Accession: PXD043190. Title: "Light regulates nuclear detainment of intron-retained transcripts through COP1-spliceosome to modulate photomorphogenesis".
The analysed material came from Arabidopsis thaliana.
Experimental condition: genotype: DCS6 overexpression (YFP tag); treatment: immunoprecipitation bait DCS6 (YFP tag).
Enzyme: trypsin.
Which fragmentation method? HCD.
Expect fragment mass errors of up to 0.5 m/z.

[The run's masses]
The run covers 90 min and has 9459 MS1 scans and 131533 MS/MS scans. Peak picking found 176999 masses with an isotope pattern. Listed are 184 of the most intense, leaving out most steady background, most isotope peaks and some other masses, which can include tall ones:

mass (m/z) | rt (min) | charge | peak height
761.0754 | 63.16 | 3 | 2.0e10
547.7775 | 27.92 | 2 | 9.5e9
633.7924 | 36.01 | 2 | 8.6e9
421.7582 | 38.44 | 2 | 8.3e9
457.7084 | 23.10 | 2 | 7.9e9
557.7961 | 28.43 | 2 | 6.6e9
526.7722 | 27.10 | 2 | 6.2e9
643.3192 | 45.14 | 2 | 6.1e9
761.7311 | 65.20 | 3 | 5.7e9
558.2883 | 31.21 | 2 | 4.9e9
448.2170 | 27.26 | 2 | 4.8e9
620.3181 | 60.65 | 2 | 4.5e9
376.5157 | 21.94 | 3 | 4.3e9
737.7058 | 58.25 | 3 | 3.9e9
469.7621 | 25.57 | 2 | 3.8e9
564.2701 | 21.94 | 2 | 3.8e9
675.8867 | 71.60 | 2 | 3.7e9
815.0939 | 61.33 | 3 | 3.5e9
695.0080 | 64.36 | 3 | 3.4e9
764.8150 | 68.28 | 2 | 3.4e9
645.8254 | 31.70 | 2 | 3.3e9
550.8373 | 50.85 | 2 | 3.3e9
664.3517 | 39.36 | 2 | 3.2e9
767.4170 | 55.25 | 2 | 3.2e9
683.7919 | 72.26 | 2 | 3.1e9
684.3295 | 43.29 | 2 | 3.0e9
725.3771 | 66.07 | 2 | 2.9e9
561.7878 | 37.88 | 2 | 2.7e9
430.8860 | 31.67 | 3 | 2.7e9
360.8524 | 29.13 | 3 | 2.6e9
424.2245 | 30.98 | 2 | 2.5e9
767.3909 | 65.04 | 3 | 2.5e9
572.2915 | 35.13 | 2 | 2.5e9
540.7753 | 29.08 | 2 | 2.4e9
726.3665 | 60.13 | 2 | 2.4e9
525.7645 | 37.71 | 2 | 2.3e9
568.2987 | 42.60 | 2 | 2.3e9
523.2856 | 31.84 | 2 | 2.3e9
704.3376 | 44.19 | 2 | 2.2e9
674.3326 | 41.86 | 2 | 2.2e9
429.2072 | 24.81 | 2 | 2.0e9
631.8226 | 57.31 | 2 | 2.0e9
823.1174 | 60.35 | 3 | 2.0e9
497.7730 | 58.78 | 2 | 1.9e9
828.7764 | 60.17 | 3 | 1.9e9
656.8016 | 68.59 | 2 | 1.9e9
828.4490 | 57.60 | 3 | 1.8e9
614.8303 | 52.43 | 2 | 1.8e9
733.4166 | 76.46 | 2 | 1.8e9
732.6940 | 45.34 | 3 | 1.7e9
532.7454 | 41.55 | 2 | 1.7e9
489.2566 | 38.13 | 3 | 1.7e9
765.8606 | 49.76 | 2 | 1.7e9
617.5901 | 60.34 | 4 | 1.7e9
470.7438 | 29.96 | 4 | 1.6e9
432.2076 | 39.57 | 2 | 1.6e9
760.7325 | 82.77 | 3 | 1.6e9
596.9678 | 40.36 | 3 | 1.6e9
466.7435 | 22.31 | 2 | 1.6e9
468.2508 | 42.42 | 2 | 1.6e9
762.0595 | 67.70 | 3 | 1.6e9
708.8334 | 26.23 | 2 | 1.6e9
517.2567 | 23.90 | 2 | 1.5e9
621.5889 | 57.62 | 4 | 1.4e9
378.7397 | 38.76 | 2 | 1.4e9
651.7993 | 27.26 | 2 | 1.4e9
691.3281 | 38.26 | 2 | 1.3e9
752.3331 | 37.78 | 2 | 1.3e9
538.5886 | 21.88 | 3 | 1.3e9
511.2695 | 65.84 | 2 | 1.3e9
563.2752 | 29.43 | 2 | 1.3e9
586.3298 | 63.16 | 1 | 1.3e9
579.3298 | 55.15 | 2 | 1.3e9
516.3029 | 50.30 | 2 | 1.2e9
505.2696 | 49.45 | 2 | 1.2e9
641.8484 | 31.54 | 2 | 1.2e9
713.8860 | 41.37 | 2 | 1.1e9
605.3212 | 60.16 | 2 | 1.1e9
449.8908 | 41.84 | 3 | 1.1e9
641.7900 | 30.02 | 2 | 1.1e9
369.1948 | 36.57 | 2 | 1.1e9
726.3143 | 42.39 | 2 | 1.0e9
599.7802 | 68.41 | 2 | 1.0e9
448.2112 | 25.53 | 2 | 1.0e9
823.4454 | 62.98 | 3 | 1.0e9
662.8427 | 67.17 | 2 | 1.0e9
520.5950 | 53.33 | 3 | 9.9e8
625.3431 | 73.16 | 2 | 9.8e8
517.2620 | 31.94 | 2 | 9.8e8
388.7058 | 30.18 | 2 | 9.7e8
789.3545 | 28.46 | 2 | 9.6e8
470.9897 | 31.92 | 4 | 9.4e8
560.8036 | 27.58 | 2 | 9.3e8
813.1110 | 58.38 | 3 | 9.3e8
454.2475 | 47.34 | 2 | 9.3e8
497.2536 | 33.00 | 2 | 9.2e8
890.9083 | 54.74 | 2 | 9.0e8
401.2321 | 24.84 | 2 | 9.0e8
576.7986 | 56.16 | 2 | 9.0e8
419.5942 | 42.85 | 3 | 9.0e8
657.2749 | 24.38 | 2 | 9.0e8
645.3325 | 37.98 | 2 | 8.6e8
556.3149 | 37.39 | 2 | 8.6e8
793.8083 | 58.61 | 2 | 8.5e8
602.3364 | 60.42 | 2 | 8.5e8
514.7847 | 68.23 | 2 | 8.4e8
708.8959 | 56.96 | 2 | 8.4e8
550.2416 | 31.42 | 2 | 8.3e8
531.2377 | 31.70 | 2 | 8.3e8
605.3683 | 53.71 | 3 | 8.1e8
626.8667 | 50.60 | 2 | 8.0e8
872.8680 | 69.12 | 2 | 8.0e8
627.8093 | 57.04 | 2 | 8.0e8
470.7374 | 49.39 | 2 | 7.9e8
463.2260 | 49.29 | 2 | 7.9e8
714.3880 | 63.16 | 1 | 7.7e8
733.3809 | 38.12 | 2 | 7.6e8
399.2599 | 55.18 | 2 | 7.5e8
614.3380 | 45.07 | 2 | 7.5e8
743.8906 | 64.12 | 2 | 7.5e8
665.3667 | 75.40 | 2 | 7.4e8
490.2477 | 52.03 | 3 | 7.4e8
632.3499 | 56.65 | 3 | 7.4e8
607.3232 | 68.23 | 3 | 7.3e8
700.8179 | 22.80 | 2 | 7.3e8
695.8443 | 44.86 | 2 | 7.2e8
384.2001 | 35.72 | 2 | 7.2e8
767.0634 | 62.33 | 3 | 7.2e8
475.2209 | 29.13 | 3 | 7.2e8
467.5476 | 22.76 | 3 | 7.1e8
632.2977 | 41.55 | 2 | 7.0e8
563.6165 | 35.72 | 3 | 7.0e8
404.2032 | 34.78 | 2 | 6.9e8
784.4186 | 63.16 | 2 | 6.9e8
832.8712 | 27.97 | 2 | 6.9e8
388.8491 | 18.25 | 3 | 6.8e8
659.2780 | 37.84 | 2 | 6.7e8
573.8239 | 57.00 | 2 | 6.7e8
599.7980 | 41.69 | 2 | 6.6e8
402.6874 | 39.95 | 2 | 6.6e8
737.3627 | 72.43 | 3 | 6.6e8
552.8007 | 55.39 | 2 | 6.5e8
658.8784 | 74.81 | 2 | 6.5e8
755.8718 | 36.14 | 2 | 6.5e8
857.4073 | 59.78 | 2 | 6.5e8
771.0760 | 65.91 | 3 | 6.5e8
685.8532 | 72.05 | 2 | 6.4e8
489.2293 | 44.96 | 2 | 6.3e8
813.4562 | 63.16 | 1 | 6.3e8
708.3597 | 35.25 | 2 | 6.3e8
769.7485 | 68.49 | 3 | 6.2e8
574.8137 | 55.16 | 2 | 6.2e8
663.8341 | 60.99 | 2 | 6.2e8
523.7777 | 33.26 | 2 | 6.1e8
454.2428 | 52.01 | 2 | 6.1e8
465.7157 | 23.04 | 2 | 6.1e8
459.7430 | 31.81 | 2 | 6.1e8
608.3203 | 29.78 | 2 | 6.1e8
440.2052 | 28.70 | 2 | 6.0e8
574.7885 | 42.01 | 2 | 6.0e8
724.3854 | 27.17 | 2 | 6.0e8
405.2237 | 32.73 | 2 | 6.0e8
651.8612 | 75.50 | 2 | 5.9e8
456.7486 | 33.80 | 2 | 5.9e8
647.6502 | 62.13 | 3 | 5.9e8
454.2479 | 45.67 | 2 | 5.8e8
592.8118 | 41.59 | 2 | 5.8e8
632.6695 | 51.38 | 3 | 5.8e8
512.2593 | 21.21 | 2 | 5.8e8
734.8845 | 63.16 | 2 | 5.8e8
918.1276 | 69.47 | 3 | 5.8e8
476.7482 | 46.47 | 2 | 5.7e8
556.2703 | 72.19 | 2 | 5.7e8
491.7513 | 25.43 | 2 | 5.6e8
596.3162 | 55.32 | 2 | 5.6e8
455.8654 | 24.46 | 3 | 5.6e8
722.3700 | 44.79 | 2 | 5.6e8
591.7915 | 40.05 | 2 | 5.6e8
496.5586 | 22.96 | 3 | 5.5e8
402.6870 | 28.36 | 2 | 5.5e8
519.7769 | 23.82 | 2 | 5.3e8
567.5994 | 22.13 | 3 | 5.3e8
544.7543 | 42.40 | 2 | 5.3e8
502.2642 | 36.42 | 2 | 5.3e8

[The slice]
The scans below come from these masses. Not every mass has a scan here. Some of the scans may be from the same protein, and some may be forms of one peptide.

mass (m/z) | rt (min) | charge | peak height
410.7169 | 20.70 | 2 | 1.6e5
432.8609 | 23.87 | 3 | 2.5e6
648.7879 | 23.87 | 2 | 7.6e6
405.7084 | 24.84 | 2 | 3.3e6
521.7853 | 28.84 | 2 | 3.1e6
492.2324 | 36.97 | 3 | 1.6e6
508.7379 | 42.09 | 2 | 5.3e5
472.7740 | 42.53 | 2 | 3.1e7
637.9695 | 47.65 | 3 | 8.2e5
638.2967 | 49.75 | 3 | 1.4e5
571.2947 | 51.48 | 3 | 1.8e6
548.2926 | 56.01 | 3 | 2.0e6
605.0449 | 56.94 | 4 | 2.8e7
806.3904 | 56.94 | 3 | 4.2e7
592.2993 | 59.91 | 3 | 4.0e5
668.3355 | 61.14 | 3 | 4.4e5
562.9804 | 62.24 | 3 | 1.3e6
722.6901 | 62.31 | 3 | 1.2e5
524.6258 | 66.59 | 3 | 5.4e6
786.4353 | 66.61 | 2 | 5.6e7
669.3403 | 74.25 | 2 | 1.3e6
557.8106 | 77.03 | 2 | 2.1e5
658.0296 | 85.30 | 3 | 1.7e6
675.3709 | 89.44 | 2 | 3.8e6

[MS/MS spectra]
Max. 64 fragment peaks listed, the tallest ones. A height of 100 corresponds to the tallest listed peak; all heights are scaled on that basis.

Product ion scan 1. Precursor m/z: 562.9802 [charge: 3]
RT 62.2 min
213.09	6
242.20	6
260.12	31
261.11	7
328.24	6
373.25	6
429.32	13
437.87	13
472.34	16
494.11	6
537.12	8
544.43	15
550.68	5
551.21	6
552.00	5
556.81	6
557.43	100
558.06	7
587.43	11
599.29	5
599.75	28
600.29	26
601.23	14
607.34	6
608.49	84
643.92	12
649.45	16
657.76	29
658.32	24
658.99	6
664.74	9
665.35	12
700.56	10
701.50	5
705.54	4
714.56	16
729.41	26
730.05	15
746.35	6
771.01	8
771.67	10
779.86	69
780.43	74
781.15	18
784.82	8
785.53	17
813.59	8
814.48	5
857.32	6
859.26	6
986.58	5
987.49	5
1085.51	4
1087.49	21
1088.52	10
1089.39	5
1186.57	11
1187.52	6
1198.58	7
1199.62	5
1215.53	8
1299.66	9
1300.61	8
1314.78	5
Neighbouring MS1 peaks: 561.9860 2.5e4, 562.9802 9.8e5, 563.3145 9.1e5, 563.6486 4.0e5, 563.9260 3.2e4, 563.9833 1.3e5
Peptide: KTEDREDLIDVLLK (confidence 99%)
Protein: Cytochrome P450 71B6 (CYP71B6, O65787)
Peak annotations: b2-NH3+ = 213.09; y2-H2O+ = 242.20; y2+ = 260.12; y3+ = 373.25; b7++ = 437.87; y4+ = 472.34; b8++ = 494.11; b9++ = 550.68; y5+ = 587.43; b10-NH3++ or b10-H2O++ = 599.75; y10++ = 607.34; b10++ = 608.49; b11++ = 657.76; y11++ = 665.35; y6+ = 700.56; y6+ 13C = 701.50; b12-H2O++ = 705.54; b12++ = 714.56; y12++ = 729.41; b13++ or y13-H2O++ = 771.01; y13++ = 779.86; y7+ = 813.59; y7+ 13C = 814.48; b7-NH3+ = 857.32; b10-NH3+ = 1198.58; b10-NH3+ 13C = 1199.62; b10+ = 1215.53; b11+ = 1314.78

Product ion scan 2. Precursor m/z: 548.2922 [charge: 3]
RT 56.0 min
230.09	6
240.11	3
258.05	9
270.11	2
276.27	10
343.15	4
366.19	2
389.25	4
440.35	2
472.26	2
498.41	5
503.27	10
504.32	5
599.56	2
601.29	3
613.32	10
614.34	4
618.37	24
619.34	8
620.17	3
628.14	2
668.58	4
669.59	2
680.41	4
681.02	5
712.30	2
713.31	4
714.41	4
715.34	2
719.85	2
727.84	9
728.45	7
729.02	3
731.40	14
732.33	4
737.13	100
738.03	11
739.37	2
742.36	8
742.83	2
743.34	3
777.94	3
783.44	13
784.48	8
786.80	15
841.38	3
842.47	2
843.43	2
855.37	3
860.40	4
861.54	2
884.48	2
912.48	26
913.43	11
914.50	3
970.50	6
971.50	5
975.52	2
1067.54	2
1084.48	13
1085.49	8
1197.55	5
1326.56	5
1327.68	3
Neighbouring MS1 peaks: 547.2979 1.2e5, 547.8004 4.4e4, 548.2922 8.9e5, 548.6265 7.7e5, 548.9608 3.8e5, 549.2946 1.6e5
Peptide: AVIRLDDELDNIEK (confidence 99%)
Protein: Protein ROOT HAIR DEFECTIVE 3 (RHD3, P93042)
Peak annotations: y2+ = 276.27; y6++ = 366.19; y3+ = 389.25; b4+ = 440.35; y4+ = 503.27; y5-NH3+ = 601.29; y5+ = 618.37; y5+ 13C = 619.34; y11++ = 680.41; y6-H2O+ = 713.31; y6-NH3+ = 714.41; y6-NH3+ 13C = 715.34; y12-H2O++ = 727.84; y6+ = 731.40; y6+ 13C = 732.33; y12++ = 737.13; b7+ = 783.44; b7+ 13C = 784.48; y13++ = 786.80; y7-NH3+ = 843.43; y7+ = 860.40; y7+ 13C = 861.54; b8+ = 912.48; b8+ 13C = 913.43; y8+ = 975.52

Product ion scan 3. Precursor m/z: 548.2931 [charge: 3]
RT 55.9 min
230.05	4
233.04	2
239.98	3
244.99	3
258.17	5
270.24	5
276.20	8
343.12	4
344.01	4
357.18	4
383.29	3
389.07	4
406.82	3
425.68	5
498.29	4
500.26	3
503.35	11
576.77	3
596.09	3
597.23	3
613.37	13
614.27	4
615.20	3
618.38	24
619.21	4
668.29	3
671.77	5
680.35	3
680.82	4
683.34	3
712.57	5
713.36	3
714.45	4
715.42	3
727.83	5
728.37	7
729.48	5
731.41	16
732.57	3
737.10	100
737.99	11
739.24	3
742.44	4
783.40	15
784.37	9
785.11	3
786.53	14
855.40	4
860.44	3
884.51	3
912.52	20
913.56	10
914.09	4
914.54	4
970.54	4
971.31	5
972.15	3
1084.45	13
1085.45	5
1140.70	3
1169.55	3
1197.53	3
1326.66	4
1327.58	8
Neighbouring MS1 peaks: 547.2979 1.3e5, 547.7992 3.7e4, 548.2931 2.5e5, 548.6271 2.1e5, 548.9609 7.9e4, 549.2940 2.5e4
The same precursor as scan 2 and at about the same time. Recurring here: scan 2's y2+, y4+, y5+, y6+, y7+, y11++, y12++ and y13++.
Peptide: AVIRLDDELDNIEK (confidence 99%)
Protein: Protein ROOT HAIR DEFECTIVE 3 (RHD3, P93042)
Peak annotations: y2-H2O+ = 258.17; y2+ = 276.20; y4+ = 503.35; y5+ = 618.38; y5+ 13C = 619.21; y11++ = 680.35; y6-NH3+ = 714.45; y6+ = 731.41; y6+ 13C = 732.57; y12++ = 737.10; b7+ = 783.40; b7+ 13C = 784.37; y13++ = 786.53; y7+ = 860.44; b8+ = 912.52; b8+ 13C = 913.56; b10+ = 1140.70

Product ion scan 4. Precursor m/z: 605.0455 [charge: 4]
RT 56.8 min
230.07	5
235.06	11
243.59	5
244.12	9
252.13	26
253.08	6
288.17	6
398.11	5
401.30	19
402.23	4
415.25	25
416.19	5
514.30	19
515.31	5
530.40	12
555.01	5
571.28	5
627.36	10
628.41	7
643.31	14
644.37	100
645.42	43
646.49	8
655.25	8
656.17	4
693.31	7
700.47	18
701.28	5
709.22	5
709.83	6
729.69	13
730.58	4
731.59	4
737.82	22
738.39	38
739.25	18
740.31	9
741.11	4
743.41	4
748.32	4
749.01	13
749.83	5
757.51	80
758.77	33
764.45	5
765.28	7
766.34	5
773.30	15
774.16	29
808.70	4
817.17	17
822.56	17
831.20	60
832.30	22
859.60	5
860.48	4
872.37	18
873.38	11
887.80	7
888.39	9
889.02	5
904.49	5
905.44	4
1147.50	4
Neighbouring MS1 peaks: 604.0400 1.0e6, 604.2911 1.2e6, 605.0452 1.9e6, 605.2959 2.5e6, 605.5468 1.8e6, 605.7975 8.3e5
Peptide: NHYVEGGDAGNRENFINELIR (confidence 99%)
Protein: Large ribosomal subunit protein uL30y (RPL7B, P60040)
Peak annotations: b2-NH3+ = 235.06; b2+ = 252.13; y2+ = 288.17; b3-NH3+ = 398.11; y3+ = 401.30; y3+ 13C = 402.23; b3+ = 415.25; b3+ 13C = 416.19; b4+ = 514.30; b4+ 13C = 515.31; y4+ = 530.40; b5+ = 643.31; y5+ = 644.37; y5+ 13C = 645.42; y12++ = 738.39; y6+ = 757.51; y13-H2O++ = 764.45; y13++ = 773.30; y14++ or b15++ = 831.20; y15++ = 859.60; b8+ = 872.37; b8+ 13C = 873.38; y16++ = 888.39; y7+ = 904.49

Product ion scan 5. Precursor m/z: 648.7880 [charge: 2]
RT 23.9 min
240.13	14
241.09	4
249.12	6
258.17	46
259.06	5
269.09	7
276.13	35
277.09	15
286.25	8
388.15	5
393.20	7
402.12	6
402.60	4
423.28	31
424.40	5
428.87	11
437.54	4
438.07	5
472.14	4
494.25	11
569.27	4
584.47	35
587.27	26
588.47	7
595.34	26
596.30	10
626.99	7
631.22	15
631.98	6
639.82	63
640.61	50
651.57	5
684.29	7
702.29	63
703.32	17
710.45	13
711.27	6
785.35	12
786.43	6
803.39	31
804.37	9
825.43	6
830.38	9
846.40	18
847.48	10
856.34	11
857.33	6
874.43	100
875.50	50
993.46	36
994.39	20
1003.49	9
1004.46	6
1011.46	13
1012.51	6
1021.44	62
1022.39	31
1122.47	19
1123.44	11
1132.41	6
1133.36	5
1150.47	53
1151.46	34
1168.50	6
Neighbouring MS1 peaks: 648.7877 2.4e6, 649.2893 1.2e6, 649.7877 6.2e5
Peptide: ERGEDDTAFEK (confidence 99%)
Protein: Protein ROOT HAIR DEFECTIVE 3 (RHD3, P93042) (or a close relative)
Peak annotations: a2+ = 258.17; b2-NH3+ = 269.09; y2+ = 276.13; b2+ = 286.25; y3+ = 423.28; y3+ 13C = 424.40; b4+ = 472.14; y4+ = 494.25; b5-H2O+ = 569.27; y10++ = 584.47; b5+ = 587.27; y5+ = 595.34; y5+ 13C = 596.30; prec-H2O++ = 639.82; b6-H2O+ = 684.29; b6+ = 702.29; b6+ 13C = 703.32; y6+ = 710.45; y6+ 13C = 711.27; b7-H2O+ = 785.35; b7+ = 803.39; b7+ 13C = 804.37; y7+ = 825.43; a8+ = 846.40; b8-H2O+ = 856.34; b8+ = 874.43; b8+ 13C = 875.50; b9-H2O+ = 1003.49; y9+ = 1011.46; y9+ 13C = 1012.51; b9+ = 1021.44; b9+ 13C = 1022.39; a10+ = 1122.47; b10-H2O+ = 1132.41; b10+ = 1150.47; b10+ 13C = 1151.46

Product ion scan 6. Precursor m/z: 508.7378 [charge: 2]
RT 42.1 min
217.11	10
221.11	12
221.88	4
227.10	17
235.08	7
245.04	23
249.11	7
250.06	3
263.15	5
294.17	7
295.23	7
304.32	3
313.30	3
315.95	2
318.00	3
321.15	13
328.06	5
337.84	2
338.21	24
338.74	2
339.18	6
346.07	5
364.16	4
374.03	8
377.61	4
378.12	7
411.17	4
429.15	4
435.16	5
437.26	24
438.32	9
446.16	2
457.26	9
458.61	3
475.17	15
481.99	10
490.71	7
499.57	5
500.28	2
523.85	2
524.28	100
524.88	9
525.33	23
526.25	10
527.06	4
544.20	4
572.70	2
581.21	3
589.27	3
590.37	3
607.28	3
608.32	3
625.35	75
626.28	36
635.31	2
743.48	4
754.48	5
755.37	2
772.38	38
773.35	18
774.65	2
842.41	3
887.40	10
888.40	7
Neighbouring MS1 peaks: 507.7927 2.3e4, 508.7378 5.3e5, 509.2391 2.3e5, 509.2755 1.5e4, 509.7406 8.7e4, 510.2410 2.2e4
Peptide: EDFTSVYR (confidence 99%)
Protein: Alpha-dioxygenase 1 (DOX1, Q9SGH6)
Peak annotations: a2+ = 217.11; b2-H2O+ = 227.10; b2+ = 245.04; y2-NH3+ = 321.15; y2+ = 338.21; a3+ = 364.16; b3-H2O+ = 374.03; y3+ = 437.26; y3+ 13C = 438.32; b4-H2O+ = 475.17; y4+ = 524.28; y5-H2O+ = 607.28; y5+ = 625.35; y5+ 13C = 626.28; y6-H2O+ = 754.48; y6+ = 772.38; y6+ 13C = 773.35; b7+ = 842.41; y7+ = 887.40; y7+ 13C = 888.40

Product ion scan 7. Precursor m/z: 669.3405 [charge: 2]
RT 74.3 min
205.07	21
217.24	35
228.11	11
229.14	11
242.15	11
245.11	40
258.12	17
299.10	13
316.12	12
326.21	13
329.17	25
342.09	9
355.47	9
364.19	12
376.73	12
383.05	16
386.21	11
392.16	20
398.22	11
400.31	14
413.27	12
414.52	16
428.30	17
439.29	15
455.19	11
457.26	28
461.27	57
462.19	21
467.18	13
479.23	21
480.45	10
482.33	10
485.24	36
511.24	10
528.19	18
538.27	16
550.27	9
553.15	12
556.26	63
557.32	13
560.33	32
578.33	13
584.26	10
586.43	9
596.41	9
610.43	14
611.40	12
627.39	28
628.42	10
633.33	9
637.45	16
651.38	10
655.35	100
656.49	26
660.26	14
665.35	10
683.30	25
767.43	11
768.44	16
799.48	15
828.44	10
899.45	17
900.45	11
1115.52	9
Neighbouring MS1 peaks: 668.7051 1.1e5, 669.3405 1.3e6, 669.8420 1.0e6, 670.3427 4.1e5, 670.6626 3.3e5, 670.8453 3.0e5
Peptide: AVAGEAGVPFFSVS (confidence 99%)
Protein: Probable inactive ATP-dependent zinc metalloprotease FTSHI 3, chloroplastic (FTSHI3, Q9M895)
Peak annotations: y2+ = 205.07; b3+ = 242.15; b4+ = 299.10; b5+ = 428.30; y4+ = 439.29; b7-H2O+ = 538.27; b7+ = 556.26; b7+ 13C = 557.32; b8+ = 655.35; b8+ 13C = 656.49; prec-H2O++ = 660.26; y6-H2O+ = 665.35; y6+ = 683.30; b10+ = 899.45; b10+ 13C = 900.45; b12-H2O+ = 1115.52

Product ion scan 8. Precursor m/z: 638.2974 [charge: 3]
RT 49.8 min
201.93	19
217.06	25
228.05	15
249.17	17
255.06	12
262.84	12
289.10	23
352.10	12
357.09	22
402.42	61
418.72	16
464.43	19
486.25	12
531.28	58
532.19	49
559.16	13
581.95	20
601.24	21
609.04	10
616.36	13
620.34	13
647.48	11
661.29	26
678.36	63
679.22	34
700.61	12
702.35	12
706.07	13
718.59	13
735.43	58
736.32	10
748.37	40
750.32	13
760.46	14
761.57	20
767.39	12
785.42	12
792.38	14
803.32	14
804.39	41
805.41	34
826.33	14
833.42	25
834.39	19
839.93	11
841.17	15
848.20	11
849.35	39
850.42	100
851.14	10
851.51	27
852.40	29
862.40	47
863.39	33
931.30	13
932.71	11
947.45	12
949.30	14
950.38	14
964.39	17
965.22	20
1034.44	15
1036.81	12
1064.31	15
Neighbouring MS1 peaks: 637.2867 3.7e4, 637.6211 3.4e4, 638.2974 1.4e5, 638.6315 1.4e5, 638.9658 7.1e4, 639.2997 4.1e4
Peptide: SELRDFNSNN[Deamidated]GFELNR (confidence 98%)
Protein: Protein TONNEAU 1a (TON1A, Q9FQ25)
Peak annotations: b2+ = 217.06; y2+ = 289.10; y3+ = 402.42; b4+ = 486.25; y4+ = 531.28; b5+ = 601.24; y5-NH3+ = 661.29; y5+ = 678.36; y5+ 13C = 679.22; y6+ = 735.43; y6+ 13C = 736.32; b6+ = 748.37; y13++ = 792.38; y7-NH3+ = 833.42; y14++ = 849.35; y7+ = 850.42; b7+ = 862.40; b7+ 13C = 863.39; y8-NH3+ = 947.45; y8+ = 964.39; y9-NH3+ = 1034.44

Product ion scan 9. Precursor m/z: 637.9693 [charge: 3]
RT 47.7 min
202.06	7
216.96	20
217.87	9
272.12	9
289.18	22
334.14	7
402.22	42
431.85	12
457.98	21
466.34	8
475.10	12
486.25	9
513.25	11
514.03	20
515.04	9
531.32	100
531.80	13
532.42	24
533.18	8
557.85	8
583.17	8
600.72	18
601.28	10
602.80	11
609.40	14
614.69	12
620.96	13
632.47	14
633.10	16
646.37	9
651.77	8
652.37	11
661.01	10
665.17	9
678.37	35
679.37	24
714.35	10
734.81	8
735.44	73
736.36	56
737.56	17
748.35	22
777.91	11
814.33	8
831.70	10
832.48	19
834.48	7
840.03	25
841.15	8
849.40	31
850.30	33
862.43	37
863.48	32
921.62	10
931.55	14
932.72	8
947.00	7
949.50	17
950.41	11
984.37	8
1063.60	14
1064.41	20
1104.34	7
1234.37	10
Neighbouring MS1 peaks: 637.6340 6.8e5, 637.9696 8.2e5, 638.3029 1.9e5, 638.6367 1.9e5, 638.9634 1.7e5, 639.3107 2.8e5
Against scan 8, the neutral mass is about 0.98 Da lighter. Shared peaks include scan 8's b5+, b6+, b7+, y2+, y3+, y4+, y5+ and y6+.
Peptide: SELRDFNSNNGFELNR (confidence 99%)
Protein: Protein TONNEAU 1a (TON1A, Q9FQ25)
Peak annotations: y3++ = 202.06; b2+ = 216.96; y2-NH3+ = 272.12; y2+ = 289.18; y3+ = 402.22; b7++ = 431.85; b8-H2O++ = 466.34; b8++ = 475.10; b4+ = 486.25; y4-H2O+ = 513.25; y4+ = 531.32; b5+ = 601.28; y5+ = 678.37; y6+ = 735.44; b6+ = 748.35; a7+ = 834.48; y7+ = 849.40; b7+ = 862.43; b8+ = 949.50; b8+ 13C = 950.41; b9+ = 1063.60

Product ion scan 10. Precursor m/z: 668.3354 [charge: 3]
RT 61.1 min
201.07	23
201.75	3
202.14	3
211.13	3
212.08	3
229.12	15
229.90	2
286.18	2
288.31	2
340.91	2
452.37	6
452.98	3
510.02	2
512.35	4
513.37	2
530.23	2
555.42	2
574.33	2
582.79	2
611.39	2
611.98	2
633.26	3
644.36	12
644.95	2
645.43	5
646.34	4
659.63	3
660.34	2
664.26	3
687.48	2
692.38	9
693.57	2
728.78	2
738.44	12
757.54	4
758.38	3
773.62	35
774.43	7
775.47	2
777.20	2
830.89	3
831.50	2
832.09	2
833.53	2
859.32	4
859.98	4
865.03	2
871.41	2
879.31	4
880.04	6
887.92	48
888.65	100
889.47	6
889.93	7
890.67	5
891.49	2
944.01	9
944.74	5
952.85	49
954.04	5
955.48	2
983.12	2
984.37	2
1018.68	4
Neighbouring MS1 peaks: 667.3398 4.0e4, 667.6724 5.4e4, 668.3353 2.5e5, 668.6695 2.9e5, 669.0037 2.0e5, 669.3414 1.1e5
Compared with scan 4, this peptide measures about 414.17 Da lighter. Recurring here: that scan's y2+, y4+, y5+, y6+, y13++ and y16++. Moved by the same mass: that scan's b5+ to 229.12 (b2+ here).
Peptide: VEGGDAGNRENFINELIR (confidence 99%)
Protein: Large ribosomal subunit protein uL30y (RPL7B, P60040)
Peak annotations: a2+ or y3++ = 201.07; b2-H2O+ = 211.13; b2+ = 229.12; y2+ = 288.31; y4+ = 530.23; y9++ = 574.33; y5+ = 644.36; y6+ = 757.54; y13++ = 773.62; y14++ = 830.89; y16++ = 887.92; y17++ = 952.85; y8+ = 1018.68

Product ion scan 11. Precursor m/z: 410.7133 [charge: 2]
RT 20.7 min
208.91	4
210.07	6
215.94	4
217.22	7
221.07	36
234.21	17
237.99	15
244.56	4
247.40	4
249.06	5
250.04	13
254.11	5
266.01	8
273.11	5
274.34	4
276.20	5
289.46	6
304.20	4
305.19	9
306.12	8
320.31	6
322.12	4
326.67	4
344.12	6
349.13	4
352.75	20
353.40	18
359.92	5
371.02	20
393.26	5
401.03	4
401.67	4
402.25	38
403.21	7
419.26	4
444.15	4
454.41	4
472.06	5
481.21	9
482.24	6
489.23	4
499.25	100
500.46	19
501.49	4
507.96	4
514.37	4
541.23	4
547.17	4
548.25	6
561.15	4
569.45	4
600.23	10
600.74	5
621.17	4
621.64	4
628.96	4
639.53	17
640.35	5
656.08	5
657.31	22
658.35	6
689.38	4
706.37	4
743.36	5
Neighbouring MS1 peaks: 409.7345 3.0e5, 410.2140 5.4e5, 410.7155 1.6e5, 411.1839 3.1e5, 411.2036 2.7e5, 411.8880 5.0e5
Peptide: YGTPPASK (confidence 99%)
Protein: E3 ubiquitin-protein ligase RING1-like (At3g19950, Q8LPN7)
Peak annotations: b2+ = 221.07; y2+ = 234.21; y5++ = 250.04; b3-H2O+ = 304.20; y3+ = 305.19; b3+ = 322.12; y4+ = 402.25; y4+ 13C = 403.21; b4+ = 419.26; y5-H2O+ = 481.21; y5+ = 499.25; y6+ = 600.23; y7+ = 657.31; y7+ 13C = 658.35

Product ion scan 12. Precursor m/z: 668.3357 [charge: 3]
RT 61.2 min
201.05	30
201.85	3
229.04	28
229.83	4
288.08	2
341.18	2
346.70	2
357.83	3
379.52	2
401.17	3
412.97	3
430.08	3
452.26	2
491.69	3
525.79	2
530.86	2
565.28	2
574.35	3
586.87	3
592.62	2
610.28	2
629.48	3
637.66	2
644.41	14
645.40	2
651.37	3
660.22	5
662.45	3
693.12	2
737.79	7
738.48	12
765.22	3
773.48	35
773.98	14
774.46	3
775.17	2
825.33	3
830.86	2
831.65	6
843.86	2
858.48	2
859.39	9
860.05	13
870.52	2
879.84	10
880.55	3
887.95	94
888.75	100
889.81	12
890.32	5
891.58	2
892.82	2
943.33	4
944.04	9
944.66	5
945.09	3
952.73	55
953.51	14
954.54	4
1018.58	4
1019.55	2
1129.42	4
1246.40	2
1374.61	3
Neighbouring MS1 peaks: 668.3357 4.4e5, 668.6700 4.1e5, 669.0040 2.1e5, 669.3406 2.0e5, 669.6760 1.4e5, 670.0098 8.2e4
Same precursor as scan 10 and at about the same time. The peaks in common include scan 10's y2+, y5+, y8+, y9++, y13++, y14++, y16++ and y17++.
Peptide: VEGGDAGNRENFINELIR (confidence 99%)
Protein: Large ribosomal subunit protein uL30y (RPL7B, P60040)
Peak annotations: a2+ or y3++ = 201.05; b2+ = 229.04; y2+ = 288.08; y3+ = 401.17; y9++ = 574.35; y5+ = 644.41; y5+ 13C = 645.40; prec-H2O+++ = 662.45; y13++ = 773.48; y14++ = 830.86; b16++ = 858.48; y15++ = 859.39; y16-NH3++ = 879.84; y16++ = 887.95; y17++ = 952.73; y8+ = 1018.58; y8+ 13C = 1019.55; b12+ = 1246.40

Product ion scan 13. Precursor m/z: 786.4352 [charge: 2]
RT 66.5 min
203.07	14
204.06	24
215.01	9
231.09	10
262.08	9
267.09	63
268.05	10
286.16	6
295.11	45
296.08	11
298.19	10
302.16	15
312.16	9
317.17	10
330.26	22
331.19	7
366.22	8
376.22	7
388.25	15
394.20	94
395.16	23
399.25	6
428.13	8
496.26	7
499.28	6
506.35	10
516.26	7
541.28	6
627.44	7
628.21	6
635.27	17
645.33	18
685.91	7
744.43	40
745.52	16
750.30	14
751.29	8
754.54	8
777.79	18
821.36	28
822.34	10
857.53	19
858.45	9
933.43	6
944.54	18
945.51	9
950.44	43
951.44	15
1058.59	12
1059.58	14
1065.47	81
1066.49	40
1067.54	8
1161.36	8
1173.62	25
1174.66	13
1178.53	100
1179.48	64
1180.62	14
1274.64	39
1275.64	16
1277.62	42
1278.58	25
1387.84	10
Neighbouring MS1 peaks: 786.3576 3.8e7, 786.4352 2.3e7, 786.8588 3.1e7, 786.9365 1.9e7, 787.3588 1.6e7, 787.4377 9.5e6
Peptide: IALTDNSIVEQALGK (confidence 99%)
Protein: Large ribosomal subunit protein uL30y (RPL7B, P60040)
Peak annotations: y2+ = 204.06; b3+ = 298.19; y3+ = 317.17; y4+ = 388.25; b4+ = 399.25; b5-H2O+ = 496.26; y5-NH3+ = 499.28; y5+ = 516.26; y6-H2O+ = 627.44; y6+ = 645.33; y7+ = 744.43; y7+ 13C = 745.52; y8+ = 857.53; y8+ 13C = 858.45; y9+ = 944.54; y9+ 13C = 945.51; y10+ = 1058.59; y11+ = 1173.62; y11+ 13C = 1174.66; y12+ = 1274.64; y12+ 13C = 1275.64; y13+ = 1387.84

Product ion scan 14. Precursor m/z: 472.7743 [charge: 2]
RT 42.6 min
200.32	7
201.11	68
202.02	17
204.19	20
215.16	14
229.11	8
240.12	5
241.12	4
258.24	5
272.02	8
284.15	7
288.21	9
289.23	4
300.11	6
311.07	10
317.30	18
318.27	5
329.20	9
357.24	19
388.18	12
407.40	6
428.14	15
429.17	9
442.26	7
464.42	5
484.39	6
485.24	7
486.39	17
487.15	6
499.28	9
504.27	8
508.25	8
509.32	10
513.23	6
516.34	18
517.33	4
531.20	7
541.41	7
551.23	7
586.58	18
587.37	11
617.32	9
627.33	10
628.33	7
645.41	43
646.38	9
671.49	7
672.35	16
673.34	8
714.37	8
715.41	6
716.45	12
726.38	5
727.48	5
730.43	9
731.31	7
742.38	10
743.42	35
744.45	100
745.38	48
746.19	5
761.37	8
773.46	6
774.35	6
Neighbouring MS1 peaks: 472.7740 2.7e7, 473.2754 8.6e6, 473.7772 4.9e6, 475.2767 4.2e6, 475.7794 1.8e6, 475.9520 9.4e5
Relative to scan 13, this peptide measures about 627.32 Da lighter. Recurring here: that scan's y2+, y3+, y4+, y5+, y6+ and y7+.
Peptide: SIVEQALGK (confidence 99%)
Protein: Large ribosomal subunit protein uL30y (RPL7B, P60040)
Peak annotations: b2+ = 201.11; y2+ = 204.19; y3+ = 317.30; y4+ = 388.18; y5-NH3+ = 499.28; y5+ = 516.34; y5+ 13C = 517.33; y6-H2O+ = 627.33; y6+ = 645.41; y6+ 13C = 646.38; y7-H2O+ = 726.38; y7+ = 744.45; y7+ 13C = 745.38

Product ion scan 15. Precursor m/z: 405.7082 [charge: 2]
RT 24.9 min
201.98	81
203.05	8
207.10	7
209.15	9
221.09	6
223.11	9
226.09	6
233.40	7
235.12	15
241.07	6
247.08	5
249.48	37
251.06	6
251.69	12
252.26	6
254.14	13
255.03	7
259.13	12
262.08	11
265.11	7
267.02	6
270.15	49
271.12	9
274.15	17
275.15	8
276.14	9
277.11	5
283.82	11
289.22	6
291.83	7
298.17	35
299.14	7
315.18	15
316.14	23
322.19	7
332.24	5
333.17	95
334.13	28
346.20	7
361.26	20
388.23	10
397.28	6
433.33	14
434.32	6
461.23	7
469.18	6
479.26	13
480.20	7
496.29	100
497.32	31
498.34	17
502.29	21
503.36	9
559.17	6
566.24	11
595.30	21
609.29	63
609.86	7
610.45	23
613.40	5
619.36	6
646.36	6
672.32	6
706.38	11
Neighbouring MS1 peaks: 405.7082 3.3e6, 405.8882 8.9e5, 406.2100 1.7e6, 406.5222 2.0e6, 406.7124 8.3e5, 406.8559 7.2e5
Peptide: SNLYGTR (confidence 70%)
Protein: DNA-directed RNA polymerase subunit alpha (rpoA, P56762), if the peptide is right
Peak annotations: b2+ = 201.98; y2-NH3+ = 259.13; y2+ = 276.14; b3-NH3+ = 298.17; b3+ = 315.18; y3-NH3+ = 316.14; y3+ = 333.17; b4-NH3+ = 461.23; y4-NH3+ = 479.26; y4+ = 496.29; y4+ 13C = 497.32; y5+ = 609.29; y6-NH3+ = 706.38

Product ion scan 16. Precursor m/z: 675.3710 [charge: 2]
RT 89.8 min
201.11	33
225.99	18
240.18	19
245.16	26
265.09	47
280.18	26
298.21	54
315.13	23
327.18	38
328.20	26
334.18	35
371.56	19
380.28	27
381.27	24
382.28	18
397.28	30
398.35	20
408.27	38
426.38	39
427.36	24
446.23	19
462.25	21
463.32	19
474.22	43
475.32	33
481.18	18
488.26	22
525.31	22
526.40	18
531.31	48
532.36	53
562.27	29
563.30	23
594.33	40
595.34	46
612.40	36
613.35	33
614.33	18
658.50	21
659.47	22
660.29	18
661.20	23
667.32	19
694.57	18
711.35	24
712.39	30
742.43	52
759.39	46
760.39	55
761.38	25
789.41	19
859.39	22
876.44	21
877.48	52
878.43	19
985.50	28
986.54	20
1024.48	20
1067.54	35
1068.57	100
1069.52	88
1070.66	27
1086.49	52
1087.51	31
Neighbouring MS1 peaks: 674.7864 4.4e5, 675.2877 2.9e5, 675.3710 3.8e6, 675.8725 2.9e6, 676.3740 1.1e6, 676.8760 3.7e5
Peptide: unidentified

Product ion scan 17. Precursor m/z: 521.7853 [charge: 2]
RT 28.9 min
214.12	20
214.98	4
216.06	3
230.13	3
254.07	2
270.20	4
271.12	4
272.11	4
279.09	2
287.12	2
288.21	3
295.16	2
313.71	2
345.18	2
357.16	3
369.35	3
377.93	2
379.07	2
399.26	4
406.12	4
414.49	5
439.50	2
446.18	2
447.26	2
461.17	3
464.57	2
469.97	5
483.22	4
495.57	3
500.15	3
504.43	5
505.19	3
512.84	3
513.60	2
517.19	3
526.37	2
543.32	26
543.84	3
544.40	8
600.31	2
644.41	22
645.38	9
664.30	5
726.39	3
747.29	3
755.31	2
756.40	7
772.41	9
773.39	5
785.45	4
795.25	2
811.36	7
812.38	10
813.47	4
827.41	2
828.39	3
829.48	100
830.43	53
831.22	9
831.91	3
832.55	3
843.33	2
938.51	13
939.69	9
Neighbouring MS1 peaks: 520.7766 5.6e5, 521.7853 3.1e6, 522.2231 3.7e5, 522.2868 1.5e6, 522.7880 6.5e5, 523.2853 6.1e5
Peptide: NVGQTPTGIR (confidence 99%)
Protein: Alpha-dioxygenase 1 (DOX1, Q9SGH6)
Peak annotations: b2+ = 214.12; b3-NH3+ = 254.07; y2-H2O+ = 270.20; y2+ = 288.21; y3+ = 345.18; b4+ = 399.26; y4+ = 446.18; b5-NH3+ = 483.22; y5-NH3+ = 526.37; y5+ = 543.32; y6+ = 644.41; y6+ 13C = 645.38; y7+ = 772.41; y7+ 13C = 773.39; y8-H2O+ = 811.36; y8-NH3+ = 812.38; y8-NH3+ 13C = 813.47; y8+ = 829.48; y8+ 13C = 830.43

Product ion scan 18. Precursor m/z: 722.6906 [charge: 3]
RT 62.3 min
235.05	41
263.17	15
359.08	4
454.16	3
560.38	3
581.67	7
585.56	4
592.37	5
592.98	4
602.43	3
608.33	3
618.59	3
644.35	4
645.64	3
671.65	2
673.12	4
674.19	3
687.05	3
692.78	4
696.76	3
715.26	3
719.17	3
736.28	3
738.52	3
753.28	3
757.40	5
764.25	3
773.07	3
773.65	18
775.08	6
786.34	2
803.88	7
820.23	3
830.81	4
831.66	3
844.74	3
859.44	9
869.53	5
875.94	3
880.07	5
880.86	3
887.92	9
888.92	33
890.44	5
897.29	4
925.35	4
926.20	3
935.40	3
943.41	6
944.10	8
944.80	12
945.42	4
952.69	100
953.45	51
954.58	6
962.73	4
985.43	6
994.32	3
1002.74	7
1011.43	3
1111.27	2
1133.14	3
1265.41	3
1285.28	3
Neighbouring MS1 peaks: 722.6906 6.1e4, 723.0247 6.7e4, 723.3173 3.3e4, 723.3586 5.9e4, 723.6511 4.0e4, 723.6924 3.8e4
Against scan 12, this peptide measures about 163.06 Da heavier. The peaks in common include scan 12's y5+, y13++, y15++, y16++ and y17++.
Peptide: YVEGGDAGNRENFINELIR (confidence 90%)
Protein: Large ribosomal subunit protein uL30y (RPL7B, P60040)
Peak annotations: a2+ = 235.05; b2+ = 263.17; y5+ = 644.35; y6+ = 757.40; y13++ = 773.65; y15++ = 859.44; y16++ = 887.92; y17++ = 952.69

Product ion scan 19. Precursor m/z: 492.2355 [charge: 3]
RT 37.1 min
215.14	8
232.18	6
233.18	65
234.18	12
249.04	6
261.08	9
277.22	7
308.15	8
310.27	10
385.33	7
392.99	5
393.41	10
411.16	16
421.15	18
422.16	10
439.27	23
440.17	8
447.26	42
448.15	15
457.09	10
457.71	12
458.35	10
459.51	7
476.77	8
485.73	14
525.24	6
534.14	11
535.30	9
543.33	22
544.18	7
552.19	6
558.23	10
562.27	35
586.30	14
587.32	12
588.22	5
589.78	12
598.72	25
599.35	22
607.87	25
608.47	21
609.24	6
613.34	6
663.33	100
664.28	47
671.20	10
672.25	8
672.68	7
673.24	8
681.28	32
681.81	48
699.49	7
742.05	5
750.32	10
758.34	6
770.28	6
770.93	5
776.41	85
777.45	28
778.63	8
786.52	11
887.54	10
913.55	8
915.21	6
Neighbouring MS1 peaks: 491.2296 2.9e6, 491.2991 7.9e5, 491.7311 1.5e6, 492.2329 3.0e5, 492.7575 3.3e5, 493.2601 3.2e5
Peptide: LFEDGHLTDSQGR (confidence 99%)
Protein: Chaperone protein ClpD, chloroplastic (CLPD, P42762)
Peak annotations: y2-NH3+ = 215.14; y2+ = 232.18; a2+ = 233.18; b2+ = 261.08; y4+ = 447.26; y4+ 13C = 448.15; b8++ or y8++ = 457.09; y9-H2O++ = 476.77; y9++ = 485.73; y10++ = 543.33; b10++ = 558.23; y5+ or b5+ = 562.27; y11++ = 607.87; b11-H2O++ = 613.34; y6+ = 663.33; y6+ 13C = 664.28; y12++ = 681.28; y7+ = 776.41; y7+ 13C = 777.45

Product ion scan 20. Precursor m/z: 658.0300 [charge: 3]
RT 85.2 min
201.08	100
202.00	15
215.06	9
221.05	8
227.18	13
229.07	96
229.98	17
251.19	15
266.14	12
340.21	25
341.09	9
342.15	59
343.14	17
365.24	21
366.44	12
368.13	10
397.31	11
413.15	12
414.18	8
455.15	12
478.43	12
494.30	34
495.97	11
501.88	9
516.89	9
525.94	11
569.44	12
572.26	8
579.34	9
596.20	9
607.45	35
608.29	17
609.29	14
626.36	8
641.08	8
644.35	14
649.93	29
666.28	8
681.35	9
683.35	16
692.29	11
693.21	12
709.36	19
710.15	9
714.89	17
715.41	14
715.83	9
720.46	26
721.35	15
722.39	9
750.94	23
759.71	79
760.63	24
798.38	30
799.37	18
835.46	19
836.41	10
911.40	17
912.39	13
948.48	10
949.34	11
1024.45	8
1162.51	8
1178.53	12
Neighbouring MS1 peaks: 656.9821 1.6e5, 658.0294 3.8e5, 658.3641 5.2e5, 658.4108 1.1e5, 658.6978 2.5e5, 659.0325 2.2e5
Peptide: DIILPPAVEIIDNTQHIA (confidence 99%)
Protein: DNA-directed RNA polymerase subunit alpha (rpoA, P56762)
Peak annotations: a2+ = 201.08; b2+ = 229.07; y3+ = 340.21; b3+ or y6++ = 342.15; y5+ = 569.44; y11++ = 626.36; y6-NH3+ = 666.28; y6+ = 683.35; b7+ = 720.46; b7+ 13C = 721.35; y14++ = 759.71; y7+ = 798.38; y7+ 13C = 799.37; y8+ = 911.40; b9+ = 948.48

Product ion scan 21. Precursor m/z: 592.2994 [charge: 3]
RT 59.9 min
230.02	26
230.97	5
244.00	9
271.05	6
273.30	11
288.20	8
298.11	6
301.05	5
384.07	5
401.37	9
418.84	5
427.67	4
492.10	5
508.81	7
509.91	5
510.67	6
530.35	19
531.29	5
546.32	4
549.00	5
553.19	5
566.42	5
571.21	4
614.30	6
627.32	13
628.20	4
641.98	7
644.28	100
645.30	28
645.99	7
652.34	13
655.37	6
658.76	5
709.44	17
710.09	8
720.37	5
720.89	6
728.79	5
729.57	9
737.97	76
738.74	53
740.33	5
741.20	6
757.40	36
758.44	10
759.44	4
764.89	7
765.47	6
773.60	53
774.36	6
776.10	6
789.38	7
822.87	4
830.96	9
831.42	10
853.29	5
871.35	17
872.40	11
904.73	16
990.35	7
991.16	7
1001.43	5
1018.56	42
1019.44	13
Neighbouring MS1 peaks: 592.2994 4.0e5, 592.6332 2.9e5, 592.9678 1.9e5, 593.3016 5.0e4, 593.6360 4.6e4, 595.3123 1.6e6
Relative to scan 10, this peptide measures about 228.11 Da lighter. Recurring here: scan 10's y2+, y4+, y5+, y8+ and y13++.
Peptide: GGDAGNRENFINELIR (confidence 99%)
Protein: Large ribosomal subunit protein uL30y (RPL7B, P60040)
Peak annotations: b3+ = 230.02; y2+ = 288.20; b4+ = 301.05; y3+ = 401.37; y4+ = 530.35; y4+ 13C = 531.29; y5-NH3+ = 627.32; y5+ = 644.28; y5+ 13C = 645.30; y10++ = 652.34; y11++ = 709.44; y12++ = 737.97; y6+ or b8+ = 757.40; y13++ = 773.60; y14++ = 831.42; b9+ = 871.35; b9+ 13C = 872.40; y7+ = 904.73; y8+ = 1018.56; y8+ 13C = 1019.44

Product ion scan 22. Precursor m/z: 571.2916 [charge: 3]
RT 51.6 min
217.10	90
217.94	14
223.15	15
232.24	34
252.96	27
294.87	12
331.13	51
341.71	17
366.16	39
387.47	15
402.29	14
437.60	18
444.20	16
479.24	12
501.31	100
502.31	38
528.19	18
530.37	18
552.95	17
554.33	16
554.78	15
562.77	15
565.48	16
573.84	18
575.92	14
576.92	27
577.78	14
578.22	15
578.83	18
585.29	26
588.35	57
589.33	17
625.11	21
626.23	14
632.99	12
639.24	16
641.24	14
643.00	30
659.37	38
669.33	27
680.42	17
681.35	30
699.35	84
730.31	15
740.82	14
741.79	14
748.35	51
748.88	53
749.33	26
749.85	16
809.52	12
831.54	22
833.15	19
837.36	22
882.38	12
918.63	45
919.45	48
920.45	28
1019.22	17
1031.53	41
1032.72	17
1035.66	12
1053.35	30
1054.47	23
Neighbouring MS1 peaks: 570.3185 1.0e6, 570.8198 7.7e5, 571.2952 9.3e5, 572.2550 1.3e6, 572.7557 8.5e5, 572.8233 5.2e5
Peptide: SEVLDHLSGDASGIVGR (confidence 99%)
Protein: Bifunctional fucokinase/GDP-fucose pyrophosphorylase (FKGP, Q9LNJ9)
Peak annotations: b2+ = 217.10; y2+ = 232.24; y6++ = 294.87; y3+ = 331.13; y4+ = 444.20; y5+ = 501.31; y5+ 13C = 502.31; b11++ = 562.77; prec-H2O+++ = 565.48; y12++ = 585.29; y6+ = 588.35; y6+ 13C = 589.33; y7+ = 659.37; b6+ = 681.35; y14++ = 699.35; b15++ = 740.82; y15++ = 748.88; y9+ = 831.54; y11+ = 1031.53; y11+ 13C = 1032.72

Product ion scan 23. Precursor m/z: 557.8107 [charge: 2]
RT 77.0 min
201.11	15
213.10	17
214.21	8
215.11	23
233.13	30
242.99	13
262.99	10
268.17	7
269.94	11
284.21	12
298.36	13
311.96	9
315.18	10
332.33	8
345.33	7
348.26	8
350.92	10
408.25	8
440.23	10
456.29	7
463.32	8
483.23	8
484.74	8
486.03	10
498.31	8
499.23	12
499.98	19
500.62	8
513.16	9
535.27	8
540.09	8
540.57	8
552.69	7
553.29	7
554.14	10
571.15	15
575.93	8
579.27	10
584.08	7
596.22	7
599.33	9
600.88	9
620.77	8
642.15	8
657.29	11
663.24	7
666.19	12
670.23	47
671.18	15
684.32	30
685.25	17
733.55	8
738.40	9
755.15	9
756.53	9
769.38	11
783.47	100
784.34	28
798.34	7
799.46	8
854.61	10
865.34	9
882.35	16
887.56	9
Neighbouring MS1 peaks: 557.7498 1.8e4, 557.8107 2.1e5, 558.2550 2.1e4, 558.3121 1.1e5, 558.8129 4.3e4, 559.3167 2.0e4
Peptide: VPTWDAIVLT (confidence 99%)
Protein: Bifunctional fucokinase/GDP-fucose pyrophosphorylase (FKGP, Q9LNJ9)
Peak annotations: y2-H2O+ = 215.11; y2+ = 233.13; b3+ = 298.36; y3+ = 332.33; a4+ = 456.29; y5-H2O+ = 498.31; b5+ = 599.33; b6+ = 670.23; b6+ 13C = 671.18; b7+ = 783.47; b7+ 13C = 784.34; y7-H2O+ = 799.46; b8+ = 882.35

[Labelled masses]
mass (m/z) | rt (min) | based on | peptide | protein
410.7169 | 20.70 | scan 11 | YGTPPASK | At3g19950
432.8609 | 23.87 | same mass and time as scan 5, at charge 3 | ERGEDDTAFEK | RHD3 (or a close relative)
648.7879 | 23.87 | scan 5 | ERGEDDTAFEK | RHD3 (or a close relative)
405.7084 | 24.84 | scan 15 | SNLYGTR (uncertain) | rpoA, if the peptide is right
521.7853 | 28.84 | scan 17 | NVGQTPTGIR | DOX1
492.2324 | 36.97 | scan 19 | LFEDGHLTDSQGR | CLPD
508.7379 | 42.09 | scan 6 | EDFTSVYR | DOX1
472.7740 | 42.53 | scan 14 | SIVEQALGK | RPL7B
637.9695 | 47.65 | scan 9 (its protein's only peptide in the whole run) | SELRDFNSNNGFELNR | TON1A (rests on one peptide)
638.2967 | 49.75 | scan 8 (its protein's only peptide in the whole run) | SELRDFNSNN[Deamidated]GFELNR | TON1A (rests on one peptide)
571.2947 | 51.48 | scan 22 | SEVLDHLSGDASGIVGR | FKGP
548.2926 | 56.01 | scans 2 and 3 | AVIRLDDELDNIEK | RHD3
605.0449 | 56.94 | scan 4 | NHYVEGGDAGNRENFINELIR | RPL7B
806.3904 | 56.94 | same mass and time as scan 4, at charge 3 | NHYVEGGDAGNRENFINELIR | RPL7B
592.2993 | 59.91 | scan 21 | GGDAGNRENFINELIR | RPL7B
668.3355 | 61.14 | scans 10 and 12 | VEGGDAGNRENFINELIR | RPL7B
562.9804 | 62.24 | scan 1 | KTEDREDLIDVLLK | CYP71B6
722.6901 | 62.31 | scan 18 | YVEGGDAGNRENFINELIR | RPL7B
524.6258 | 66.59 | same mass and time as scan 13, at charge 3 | IALTDNSIVEQALGK | RPL7B
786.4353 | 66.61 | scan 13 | IALTDNSIVEQALGK | RPL7B
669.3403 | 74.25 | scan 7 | AVAGEAGVPFFSVS | FTSHI3
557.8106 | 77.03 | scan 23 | VPTWDAIVLT | FKGP
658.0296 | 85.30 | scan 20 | DIILPPAVEIIDNTQHIA | rpoA
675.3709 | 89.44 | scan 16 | not assigned | -

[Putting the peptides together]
- Scans 2, 3 and 5: 2 peptides of Protein ROOT HAIR DEFECTIVE 3 (RHD3, P93042). These scans cover residues 102-112 and 587-600 of its 802 residues. 1 of the peptides could also come from a close relative.
- Scans 4, 10, 12, 13, 14, 18 and 21: 6 peptides of Large ribosomal subunit protein uL30y (RPL7B, P60040). These scans cover residues 161-175 and 219-239 of its 242 residues.
- Scans 6 and 17: 2 peptides of Alpha-dioxygenase 1 (DOX1, Q9SGH6). These scans cover residues 73-82 and 380-387 of its 639 residues.
- Scans 22 and 23: 2 peptides of Bifunctional fucokinase/GDP-fucose pyrophosphorylase (FKGP, Q9LNJ9). These scans cover residues 31-40 and 360-376 of its 1055 residues.